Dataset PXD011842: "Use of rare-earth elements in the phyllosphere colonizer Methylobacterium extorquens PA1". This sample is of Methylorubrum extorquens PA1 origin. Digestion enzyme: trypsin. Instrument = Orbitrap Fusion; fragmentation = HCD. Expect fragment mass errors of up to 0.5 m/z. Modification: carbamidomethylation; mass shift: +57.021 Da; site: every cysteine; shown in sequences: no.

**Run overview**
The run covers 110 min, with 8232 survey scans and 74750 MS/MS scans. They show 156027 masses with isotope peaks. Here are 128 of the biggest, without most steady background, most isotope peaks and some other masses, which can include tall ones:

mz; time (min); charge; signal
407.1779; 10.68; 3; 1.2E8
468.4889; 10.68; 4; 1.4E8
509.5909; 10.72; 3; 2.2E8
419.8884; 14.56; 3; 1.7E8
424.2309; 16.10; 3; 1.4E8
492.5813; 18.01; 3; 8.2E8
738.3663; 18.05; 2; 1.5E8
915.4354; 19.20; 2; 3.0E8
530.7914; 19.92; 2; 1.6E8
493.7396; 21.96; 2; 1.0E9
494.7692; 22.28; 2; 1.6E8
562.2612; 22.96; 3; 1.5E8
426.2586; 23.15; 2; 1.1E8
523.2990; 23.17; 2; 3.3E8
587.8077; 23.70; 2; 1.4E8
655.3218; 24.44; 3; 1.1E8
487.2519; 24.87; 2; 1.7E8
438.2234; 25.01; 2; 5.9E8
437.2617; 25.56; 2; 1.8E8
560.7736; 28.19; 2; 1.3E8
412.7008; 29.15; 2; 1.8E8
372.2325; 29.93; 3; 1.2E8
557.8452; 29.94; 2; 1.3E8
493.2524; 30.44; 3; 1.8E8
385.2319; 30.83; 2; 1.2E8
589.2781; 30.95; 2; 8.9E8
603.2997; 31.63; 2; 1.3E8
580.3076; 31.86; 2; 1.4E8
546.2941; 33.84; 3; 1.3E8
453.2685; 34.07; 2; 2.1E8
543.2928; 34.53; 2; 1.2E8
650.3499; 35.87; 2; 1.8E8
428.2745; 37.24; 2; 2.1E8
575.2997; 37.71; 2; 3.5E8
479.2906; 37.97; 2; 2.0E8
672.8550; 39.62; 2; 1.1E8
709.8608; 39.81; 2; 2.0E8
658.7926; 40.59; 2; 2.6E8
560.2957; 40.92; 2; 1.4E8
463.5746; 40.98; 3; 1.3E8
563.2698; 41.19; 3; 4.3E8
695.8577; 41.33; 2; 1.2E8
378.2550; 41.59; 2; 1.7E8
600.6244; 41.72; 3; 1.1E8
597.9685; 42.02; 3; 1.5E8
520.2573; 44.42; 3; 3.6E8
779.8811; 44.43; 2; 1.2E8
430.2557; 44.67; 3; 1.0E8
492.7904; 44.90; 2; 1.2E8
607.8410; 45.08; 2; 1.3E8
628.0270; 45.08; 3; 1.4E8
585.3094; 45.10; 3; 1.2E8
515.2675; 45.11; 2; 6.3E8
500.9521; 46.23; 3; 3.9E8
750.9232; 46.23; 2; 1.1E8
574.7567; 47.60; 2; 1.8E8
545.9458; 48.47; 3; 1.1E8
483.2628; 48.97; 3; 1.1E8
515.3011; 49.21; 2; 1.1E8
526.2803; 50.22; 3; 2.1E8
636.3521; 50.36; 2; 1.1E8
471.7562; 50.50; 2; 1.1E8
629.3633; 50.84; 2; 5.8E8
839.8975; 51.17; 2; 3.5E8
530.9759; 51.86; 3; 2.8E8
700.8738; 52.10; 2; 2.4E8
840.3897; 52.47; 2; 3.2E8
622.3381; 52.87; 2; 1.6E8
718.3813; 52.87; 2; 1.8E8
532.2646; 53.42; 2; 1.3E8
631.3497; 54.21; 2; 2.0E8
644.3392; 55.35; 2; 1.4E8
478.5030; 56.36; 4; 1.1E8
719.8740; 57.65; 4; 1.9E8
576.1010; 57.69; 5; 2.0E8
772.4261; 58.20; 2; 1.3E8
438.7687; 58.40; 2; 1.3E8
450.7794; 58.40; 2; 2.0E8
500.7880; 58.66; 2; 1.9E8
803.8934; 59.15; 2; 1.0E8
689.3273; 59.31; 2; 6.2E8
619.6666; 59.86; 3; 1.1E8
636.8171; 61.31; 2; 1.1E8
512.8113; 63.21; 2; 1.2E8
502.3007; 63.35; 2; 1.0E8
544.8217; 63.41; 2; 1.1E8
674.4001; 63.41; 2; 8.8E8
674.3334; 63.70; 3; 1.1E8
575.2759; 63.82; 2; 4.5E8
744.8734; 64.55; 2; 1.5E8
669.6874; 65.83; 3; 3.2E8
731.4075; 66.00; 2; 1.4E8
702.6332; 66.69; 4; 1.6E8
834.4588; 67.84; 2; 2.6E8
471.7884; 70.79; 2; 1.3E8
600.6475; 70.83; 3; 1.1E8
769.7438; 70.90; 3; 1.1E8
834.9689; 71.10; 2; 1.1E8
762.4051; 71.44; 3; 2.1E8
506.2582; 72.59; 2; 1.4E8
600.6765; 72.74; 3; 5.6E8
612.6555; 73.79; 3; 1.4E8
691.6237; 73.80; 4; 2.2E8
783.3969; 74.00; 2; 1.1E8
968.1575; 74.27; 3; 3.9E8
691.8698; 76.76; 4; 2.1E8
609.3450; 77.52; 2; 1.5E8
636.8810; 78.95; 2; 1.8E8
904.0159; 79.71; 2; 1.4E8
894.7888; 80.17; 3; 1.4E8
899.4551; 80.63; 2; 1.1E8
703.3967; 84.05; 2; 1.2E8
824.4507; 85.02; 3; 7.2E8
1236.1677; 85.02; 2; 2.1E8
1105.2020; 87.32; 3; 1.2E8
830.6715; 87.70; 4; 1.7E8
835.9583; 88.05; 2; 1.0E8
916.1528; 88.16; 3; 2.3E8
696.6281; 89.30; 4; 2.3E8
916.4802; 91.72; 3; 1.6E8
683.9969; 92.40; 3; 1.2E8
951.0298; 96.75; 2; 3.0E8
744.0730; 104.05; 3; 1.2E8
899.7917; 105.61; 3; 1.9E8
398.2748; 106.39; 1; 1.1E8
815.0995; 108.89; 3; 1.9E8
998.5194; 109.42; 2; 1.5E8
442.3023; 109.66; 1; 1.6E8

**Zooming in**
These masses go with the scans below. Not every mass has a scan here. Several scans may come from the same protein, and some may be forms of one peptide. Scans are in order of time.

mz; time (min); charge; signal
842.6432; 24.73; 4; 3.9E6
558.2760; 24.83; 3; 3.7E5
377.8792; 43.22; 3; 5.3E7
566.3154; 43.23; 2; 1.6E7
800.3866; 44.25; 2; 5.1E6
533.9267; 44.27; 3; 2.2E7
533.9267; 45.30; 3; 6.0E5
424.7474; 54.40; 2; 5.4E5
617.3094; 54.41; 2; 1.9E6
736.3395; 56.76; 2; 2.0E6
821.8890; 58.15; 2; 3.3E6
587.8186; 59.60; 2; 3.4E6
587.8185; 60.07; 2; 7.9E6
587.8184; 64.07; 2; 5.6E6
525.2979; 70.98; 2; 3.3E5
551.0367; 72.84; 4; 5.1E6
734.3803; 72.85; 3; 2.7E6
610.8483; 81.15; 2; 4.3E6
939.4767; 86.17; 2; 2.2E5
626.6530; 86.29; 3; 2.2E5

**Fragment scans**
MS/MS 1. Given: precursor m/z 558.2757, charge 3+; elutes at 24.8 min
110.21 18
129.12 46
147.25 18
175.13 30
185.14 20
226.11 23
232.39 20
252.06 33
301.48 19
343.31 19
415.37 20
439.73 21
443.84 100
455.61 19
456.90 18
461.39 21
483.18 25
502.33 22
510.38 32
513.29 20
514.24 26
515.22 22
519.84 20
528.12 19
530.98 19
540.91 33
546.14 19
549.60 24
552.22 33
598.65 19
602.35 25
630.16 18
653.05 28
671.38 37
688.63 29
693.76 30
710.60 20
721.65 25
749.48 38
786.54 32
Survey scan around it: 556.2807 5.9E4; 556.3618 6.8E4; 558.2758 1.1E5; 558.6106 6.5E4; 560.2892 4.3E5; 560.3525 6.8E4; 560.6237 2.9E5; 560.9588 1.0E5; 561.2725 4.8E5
Explained peaks:
129.12: y1-H2O
671.38: y7
552.22: parent-H2O+++
786.54: y8
653.05: y12++
483.18: b4
721.65: y13++
185.14: b3++
343.31: y3-H2O
147.25: y1
110.21: imm(H)
630.16: b5
Matches:
1. ACHNFEKN[Deamidated]GVGPTLK (secure, 98%)

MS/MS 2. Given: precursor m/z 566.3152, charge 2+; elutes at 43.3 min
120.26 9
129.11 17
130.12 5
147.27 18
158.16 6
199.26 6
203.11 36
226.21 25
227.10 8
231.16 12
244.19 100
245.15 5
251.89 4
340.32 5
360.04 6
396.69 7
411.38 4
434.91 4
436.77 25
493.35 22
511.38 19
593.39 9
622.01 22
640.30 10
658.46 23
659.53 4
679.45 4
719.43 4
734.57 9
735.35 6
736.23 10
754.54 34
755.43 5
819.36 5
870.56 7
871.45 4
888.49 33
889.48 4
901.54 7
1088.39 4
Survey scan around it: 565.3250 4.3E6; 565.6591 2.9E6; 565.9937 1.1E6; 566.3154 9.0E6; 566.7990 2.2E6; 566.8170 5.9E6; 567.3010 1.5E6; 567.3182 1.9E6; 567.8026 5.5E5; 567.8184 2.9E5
Explained peaks:
244.19: y2
203.11: a2
754.54: y7
888.49: b8
226.21: y2-H2O
493.35: b9++
147.27: y1
129.11: y1-H2O
231.16: b2
640.30: y6-NH3
120.26: imm(F)
870.56: b8-H2O
901.54: y8
889.48: b8 isotope
Matches:
1. MVFPGIKDPK (probable, 90%)

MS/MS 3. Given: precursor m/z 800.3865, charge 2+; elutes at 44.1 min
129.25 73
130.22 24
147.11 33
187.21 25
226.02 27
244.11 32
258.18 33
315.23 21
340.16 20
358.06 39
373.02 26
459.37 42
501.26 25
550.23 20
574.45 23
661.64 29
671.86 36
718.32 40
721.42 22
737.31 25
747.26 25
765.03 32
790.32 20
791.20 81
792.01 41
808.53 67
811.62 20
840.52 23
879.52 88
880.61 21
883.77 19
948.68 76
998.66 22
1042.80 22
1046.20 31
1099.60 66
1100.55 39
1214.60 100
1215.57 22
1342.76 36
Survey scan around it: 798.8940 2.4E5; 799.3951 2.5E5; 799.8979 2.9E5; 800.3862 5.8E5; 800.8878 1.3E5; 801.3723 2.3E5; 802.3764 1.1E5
Explained peaks:
1214.60: y11
879.52: y8
791.20: parent-H2O++
129.25: b2 or y1-H2O
808.53: y7
1099.60: y10
459.37: y4
1100.55: y10 isotope
1342.76: y13
671.86: y13++
258.18: b3
147.11: y1
765.03: y15++
501.26: b6
574.45: y5
1042.80: y9
721.42: b8
1215.57: y11 isotope
880.61: y8 isotope
315.23: b4
550.23: y10++
Matches:
1. AGEGADGYAFSDALKK (secure, 99%)

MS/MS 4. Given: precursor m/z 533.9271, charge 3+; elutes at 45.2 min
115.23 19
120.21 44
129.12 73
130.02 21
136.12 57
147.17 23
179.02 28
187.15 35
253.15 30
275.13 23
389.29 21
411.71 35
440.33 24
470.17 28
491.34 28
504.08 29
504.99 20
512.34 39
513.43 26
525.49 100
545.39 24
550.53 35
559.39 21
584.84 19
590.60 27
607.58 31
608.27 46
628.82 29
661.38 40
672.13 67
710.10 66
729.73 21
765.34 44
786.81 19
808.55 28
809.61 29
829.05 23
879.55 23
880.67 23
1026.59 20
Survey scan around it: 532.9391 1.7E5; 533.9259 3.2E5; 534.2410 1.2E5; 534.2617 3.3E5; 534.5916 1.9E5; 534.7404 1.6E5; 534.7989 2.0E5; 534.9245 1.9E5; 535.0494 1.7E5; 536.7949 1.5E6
The same neutral mass as scan 3, at another charge. Recurring here: that scan's y1, y7, y8, y10++, y13++ and y15++.
Explained peaks:
129.12: b2
672.13: y13++
136.12: imm(Y)
608.27: y11++
765.34: y15++
120.21: imm(F)
661.38: y6
550.53: y10++
470.17: b10++
808.55: y7
491.34: y14+++
440.33: y8++
275.13: y2
879.55: y8
147.17: y1
1026.59: b11
Matches:
1. AGEGADGYAFSDALKK (secure, 99%)

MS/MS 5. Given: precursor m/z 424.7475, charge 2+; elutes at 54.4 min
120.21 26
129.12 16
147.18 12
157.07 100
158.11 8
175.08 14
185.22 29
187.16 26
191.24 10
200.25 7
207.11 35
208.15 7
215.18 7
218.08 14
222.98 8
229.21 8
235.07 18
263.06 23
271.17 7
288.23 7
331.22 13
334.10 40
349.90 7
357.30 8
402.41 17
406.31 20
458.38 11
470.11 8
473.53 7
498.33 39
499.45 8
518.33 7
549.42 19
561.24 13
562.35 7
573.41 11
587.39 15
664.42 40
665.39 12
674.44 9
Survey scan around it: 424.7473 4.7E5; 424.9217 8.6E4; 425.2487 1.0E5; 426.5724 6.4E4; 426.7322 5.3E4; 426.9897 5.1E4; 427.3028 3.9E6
Explained peaks:
157.07: a2
664.42: y6
185.22: b2
120.21: imm(F)
549.42: y5
402.41: y4
129.12: y1-H2O
218.08: y2
331.22: y3
147.18: y1
665.39: y6 isotope
674.44: a7
200.25: y2-H2O
518.33: b5
Matches:
1. ALDFALAK (probable, 95%)
2. AIDFALAK (outside chance, 5%)
These differ only by I and L, which have the same mass.

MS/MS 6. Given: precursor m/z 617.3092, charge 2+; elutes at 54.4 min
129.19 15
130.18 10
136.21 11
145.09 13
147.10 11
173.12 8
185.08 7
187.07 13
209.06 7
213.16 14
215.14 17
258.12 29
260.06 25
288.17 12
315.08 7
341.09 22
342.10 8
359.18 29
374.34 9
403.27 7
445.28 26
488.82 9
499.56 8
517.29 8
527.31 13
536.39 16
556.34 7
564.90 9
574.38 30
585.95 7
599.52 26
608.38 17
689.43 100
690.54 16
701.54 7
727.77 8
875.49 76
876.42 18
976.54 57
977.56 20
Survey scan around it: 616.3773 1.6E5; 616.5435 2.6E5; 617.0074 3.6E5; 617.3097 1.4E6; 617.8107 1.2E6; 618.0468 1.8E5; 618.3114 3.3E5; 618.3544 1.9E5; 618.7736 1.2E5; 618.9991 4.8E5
Explained peaks:
689.43: y6
875.49: y7
976.54: y8
574.38: y5
258.12: b3
359.18: b4
445.28: y4
260.06: y2
977.56: y8 isotope
876.42: y7 isotope
608.38: parent-H2O++
690.54: y6 isotope
536.39: y9-H2O++
129.19: y1-H2O
145.09: b2
527.31: b5-H2O
147.10: y1
564.90: y10-H2O++
488.82: y8++
374.34: y3
517.29: a5
556.34: y5-H2O
Matches:
1. SGLTWDEANLK (secure, 98%)

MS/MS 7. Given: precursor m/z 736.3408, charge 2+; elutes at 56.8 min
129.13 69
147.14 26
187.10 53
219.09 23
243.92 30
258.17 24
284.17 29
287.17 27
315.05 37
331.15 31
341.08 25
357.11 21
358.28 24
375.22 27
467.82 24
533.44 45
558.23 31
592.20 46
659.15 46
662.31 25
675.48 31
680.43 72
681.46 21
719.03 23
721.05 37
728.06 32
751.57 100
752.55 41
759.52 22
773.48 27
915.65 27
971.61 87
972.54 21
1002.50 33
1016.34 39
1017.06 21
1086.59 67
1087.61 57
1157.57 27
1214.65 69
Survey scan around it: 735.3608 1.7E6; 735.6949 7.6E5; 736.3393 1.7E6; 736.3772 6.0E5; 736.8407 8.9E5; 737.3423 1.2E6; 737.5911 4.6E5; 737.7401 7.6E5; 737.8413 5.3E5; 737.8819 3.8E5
Relative to scan 3, this peptide measures about 128.09 Da lighter. The peaks in common include that scan's b3, b4 and y1. Moved by the same mass: scan 3's y4 to 331.15 (y3 here), y7 to 680.43 (y6 here), y8 to 751.57 (y7 here), y10 to 971.61 (y9 here), y11 to 1086.59 (y10 here).
Explained peaks:
751.57: y7
971.61: y9
680.43: y6
129.13: b2
1214.65: y12
1086.59: y10
1087.61: y10 isotope
533.44: y5
752.55: y7 isotope
315.05: b4
558.23: b7
331.15: y3
1157.57: y11
287.17: a4
147.14: y1
662.31: y6-H2O
258.17: b3
358.28: a5
681.46: y6 isotope
972.54: y9 isotope
Matches:
1. AGEGADGYAFSDALK (secure, 99%)

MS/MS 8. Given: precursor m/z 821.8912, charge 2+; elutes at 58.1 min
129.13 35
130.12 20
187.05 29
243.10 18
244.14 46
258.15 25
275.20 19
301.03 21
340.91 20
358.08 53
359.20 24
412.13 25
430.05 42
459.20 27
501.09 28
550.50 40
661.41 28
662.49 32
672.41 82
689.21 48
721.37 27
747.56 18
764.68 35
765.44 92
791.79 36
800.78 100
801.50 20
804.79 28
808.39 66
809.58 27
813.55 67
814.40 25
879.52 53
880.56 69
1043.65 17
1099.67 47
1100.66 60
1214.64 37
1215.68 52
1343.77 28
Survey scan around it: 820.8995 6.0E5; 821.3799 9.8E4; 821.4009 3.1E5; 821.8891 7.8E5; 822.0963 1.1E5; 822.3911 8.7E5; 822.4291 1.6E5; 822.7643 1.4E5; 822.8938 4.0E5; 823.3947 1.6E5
Against scan 4, the neutral mass is about 43.01 Da heavier. Shared peaks include that scan's y2, y6, y7, y8 and y10++.
Explained peaks:
808.39: y7
879.52: y8
358.08: b4
1099.67: y10
550.50: y10++
1214.64: y11
129.13: y1-H2O
661.41: y6
809.58: y7 isotope
459.20: y4
412.13: b5-NH3
258.15: y2-NH3
301.03: b3
275.20: y2
Matches:
1. [Carbamyl]-AGEGADGYAFSDALKK (favoured, 65%)

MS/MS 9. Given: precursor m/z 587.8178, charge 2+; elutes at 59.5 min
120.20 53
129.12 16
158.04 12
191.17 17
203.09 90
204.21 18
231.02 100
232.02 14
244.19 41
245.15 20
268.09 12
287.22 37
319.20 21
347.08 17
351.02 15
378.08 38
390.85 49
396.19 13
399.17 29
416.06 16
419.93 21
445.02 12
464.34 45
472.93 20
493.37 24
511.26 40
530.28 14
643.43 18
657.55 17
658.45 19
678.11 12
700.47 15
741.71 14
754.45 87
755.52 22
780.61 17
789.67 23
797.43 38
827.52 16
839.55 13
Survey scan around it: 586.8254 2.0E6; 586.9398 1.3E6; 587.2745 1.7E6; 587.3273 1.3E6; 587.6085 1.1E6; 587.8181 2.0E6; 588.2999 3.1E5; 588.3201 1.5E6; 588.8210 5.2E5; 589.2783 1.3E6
Explained peaks: no assignments
Matches: unidentified

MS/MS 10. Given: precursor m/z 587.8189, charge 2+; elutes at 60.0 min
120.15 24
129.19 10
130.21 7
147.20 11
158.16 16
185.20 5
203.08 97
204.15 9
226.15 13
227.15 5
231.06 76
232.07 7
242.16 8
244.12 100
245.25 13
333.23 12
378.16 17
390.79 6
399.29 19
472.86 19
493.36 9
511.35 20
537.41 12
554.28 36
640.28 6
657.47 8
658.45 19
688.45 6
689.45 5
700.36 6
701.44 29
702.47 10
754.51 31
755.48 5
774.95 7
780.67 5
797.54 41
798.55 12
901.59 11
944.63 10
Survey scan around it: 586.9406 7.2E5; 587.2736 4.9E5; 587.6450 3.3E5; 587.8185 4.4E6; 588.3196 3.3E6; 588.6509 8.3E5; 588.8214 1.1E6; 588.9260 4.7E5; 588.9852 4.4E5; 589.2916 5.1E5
Compared with scan 2, this peptide measures about 43.01 Da heavier. Recurring here: that scan's b2, y1 and y2. Moved by the same mass: that scan's y7 to 797.54, y8 to 944.63.
Explained peaks:
244.12: y2
203.08: a2
231.06: b2
797.54: y7
120.15: imm(F)
399.29: y7++
472.86: y8++
378.16: b3
226.15: y2-H2O
147.20: y1
129.19: y1-H2O
944.63: y8
700.36: y6
Matches:
1. MVFPGIK[Carbamyl]DPK (probable, 85%)

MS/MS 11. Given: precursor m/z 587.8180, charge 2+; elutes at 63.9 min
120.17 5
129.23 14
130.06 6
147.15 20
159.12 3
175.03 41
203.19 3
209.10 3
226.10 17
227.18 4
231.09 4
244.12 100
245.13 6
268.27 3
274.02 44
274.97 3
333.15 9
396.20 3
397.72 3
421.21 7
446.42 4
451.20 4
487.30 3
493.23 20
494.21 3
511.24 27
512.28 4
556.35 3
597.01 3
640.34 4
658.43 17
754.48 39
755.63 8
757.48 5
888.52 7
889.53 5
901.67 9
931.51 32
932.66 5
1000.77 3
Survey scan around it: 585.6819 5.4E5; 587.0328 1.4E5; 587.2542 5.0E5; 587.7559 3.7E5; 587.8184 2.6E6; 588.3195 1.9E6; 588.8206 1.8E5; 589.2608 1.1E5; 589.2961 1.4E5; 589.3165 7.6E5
Against scan 2, the neutral mass is about 43.01 Da heavier. Shared peaks include that scan's y1, y2, y7 and y8. Shifted by that mass: scan 2's b2 to 274.02, b8 to 931.51.
Explained peaks:
244.12: y2
274.02: b2
175.03: b1
754.48: y7
931.51: b8
147.15: y1
226.10: y2-H2O
901.67: y8
755.63: y7 isotope
421.21: b3
932.66: b8 isotope
120.17: imm(F)
640.34: y6-NH3
451.20: y8++
487.30: y4
Matches:
1. [Carbamyl]-MVFPGIKDPK (probable, 85%)

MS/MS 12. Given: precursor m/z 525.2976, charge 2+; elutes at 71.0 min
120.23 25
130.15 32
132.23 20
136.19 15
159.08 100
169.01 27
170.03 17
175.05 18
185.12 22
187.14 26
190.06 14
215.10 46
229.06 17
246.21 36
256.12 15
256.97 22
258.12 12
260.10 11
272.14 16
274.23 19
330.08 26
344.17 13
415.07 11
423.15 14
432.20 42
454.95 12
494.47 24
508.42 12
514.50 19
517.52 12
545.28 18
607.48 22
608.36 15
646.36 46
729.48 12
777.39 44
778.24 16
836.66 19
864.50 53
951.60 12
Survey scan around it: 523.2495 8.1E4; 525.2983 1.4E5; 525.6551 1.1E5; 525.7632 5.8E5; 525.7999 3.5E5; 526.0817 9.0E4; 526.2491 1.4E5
Explained peaks:
215.10: b2
130.15: y1-NH3
330.08: b3
187.14: a2
494.47: y4
607.48: y5
136.19: imm(Y)
423.15: y3
260.10: y2
Matches:
1. VDDIIAYLK (secure, 99%)

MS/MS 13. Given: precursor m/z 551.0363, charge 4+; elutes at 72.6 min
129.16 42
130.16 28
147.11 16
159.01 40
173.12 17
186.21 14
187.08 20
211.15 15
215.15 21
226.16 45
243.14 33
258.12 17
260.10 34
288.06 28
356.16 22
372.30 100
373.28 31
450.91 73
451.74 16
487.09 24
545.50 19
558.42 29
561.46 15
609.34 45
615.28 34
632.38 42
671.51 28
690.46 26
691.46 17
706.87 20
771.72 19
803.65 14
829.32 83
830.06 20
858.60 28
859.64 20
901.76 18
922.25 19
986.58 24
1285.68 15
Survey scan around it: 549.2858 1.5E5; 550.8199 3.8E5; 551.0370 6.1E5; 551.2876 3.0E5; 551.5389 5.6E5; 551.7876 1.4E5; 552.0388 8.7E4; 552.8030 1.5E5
Explained peaks:
372.30: y3
829.32: y14++
129.16: y1-H2O
632.38: a6
159.01: imm(W)
615.28: y15+++
373.28: y3 isotope
558.42: y5
671.51: y6 or y11++
487.09: y4
986.58: y8
706.87: y12++
922.25: y15++
771.72: y13++
545.50: b5
258.12: b3
147.11: y1
Matches:
1. SGLTWDEANLKEWLADPKK (secure, 99%)

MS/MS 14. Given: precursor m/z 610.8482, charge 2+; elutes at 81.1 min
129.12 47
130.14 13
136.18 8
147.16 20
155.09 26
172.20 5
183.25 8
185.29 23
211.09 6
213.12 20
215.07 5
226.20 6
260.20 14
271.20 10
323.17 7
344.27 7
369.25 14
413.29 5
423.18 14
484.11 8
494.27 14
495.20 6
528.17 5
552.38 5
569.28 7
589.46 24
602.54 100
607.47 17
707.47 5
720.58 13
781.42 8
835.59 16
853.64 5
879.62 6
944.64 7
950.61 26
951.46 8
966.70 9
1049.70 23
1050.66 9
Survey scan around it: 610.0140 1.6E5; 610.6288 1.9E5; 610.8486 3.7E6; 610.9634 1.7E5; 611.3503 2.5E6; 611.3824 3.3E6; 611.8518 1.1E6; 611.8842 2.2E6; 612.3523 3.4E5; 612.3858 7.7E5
Compared with scan 12, this peptide measures about 171.10 Da heavier. The peaks in common include that scan's y2, y3, y4 and y5.
Explained peaks:
129.12: y1-H2O
950.61: y8
589.46: y5-H2O
1049.70: y9
147.16: y1
607.47: y5
835.59: y7
260.20: y2
369.25: b3-NH3
423.18: y3
494.27: y4
720.58: y6
271.20: b2
1050.66: y9 isotope
951.46: y8 isotope
781.42: b7-NH3
136.18: imm(Y)
944.64: b8-NH3
495.20: y4 isotope
172.20: b1
Matches:
1. [Carbamyl]-KVDDIIAYLK (favoured, 80%)
2. K[Carbamyl]VDDIIAYLK (outside chance, 5%)
The site of the modification is ambiguous.

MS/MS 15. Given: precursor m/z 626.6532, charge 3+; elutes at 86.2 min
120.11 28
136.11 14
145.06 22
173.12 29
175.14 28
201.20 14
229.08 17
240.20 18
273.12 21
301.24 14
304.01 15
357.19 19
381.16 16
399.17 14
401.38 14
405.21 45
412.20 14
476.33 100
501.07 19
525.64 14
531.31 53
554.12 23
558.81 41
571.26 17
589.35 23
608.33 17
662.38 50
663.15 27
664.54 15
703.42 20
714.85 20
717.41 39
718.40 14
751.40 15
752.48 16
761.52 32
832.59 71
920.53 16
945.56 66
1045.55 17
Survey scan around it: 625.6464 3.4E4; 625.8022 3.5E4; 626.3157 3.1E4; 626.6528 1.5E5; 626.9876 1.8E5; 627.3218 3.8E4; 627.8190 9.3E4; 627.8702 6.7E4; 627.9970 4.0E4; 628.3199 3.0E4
Explained peaks:
476.33: y4
832.59: y7
945.56: y8
405.21: y3
717.41: y6
173.12: b2
175.14: y1
589.35: y5
145.06: a2
703.42: b7
571.26: y5-H2O
412.20: b5
136.11: imm(Y)
718.40: y6 isotope
Matches:
1. TAPAAYQMVLDQLATER (secure, 99%)

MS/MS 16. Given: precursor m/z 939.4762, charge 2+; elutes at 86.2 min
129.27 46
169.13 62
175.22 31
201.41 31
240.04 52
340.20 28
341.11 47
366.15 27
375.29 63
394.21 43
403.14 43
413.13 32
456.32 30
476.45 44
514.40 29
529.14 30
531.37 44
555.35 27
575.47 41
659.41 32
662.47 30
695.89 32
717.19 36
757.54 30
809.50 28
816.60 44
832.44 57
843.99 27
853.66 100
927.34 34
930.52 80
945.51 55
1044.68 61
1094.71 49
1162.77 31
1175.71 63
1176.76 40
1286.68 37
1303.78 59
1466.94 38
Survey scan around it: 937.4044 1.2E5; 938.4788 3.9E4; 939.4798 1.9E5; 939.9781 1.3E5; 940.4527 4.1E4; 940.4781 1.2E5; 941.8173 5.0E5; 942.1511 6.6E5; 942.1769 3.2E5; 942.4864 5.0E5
Same neutral mass as scan 15, at another charge and at about the same time. Recurring here: that scan's y1, y4, y6, y7 and y8.
Explained peaks:
853.66: y15++
930.52: parent-H2O++
1175.71: y10
1044.68: y9
1303.78: y11
832.44: y7
945.51: y8
341.11: b4
476.45: y4
394.21: b5-H2O
575.47: b6
1176.76: y10 isotope
1466.94: y12
717.19: y6
175.22: y1
Matches:
1. TAPAAYQMVLDQLATER (secure, 99%)

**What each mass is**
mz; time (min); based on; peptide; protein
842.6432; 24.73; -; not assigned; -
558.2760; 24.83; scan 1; ACHNFEKN[Deamidated]GVGPTLK; cycA
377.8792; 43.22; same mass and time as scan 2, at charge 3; MVFPGIKDPK; cycA
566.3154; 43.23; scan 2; MVFPGIKDPK; cycA
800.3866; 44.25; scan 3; AGEGADGYAFSDALKK; cycA
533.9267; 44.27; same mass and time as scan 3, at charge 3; AGEGADGYAFSDALKK; cycA
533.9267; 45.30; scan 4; AGEGADGYAFSDALKK; cycA
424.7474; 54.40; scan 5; ALDFALAK; (S)-2-haloacid dehalogenase (A0A2N9APG3)
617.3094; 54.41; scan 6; SGLTWDEANLK; cycA
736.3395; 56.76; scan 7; AGEGADGYAFSDALK; cycA
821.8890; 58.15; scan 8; [Carbamyl]-AGEGADGYAFSDALKK (uncertain); cycA, if the peptide is right
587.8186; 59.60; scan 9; not assigned; -
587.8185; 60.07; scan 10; MVFPGIK[Carbamyl]DPK; cycA
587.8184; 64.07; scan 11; [Carbamyl]-MVFPGIKDPK; cycA
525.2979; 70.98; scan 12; VDDIIAYLK; cycA
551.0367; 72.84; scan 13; SGLTWDEANLKEWLADPKK; cycA
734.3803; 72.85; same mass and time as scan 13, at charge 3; SGLTWDEANLKEWLADPKK; cycA
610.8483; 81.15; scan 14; [Carbamyl]-KVDDIIAYLK (site uncertain); cycA
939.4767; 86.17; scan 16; TAPAAYQMVLDQLATER; (S)-2-haloacid dehalogenase (A0A2N9APG3)
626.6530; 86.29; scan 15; TAPAAYQMVLDQLATER; (S)-2-haloacid dehalogenase (A0A2N9APG3)

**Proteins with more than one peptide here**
- Scans 1, 2, 3, 4, 6, 7, 10, 11, 12, 13 and 14: 8 peptides of C-type cytochrome (cycA, A0A1S1P5L5, Methylorubrum extorquens). These scans cover residues 36-50, 57-91 and 98-117 of its 120 residues. Scan 8 may belong here too.
- Scans 5, 15 and 16: 2 peptides of (S)-2-haloacid dehalogenase (TK0001_2428, A0A2N9APG3, Methylorubrum extorquens). These scans cover residues 73-80 and 157-173 of its 224 residues.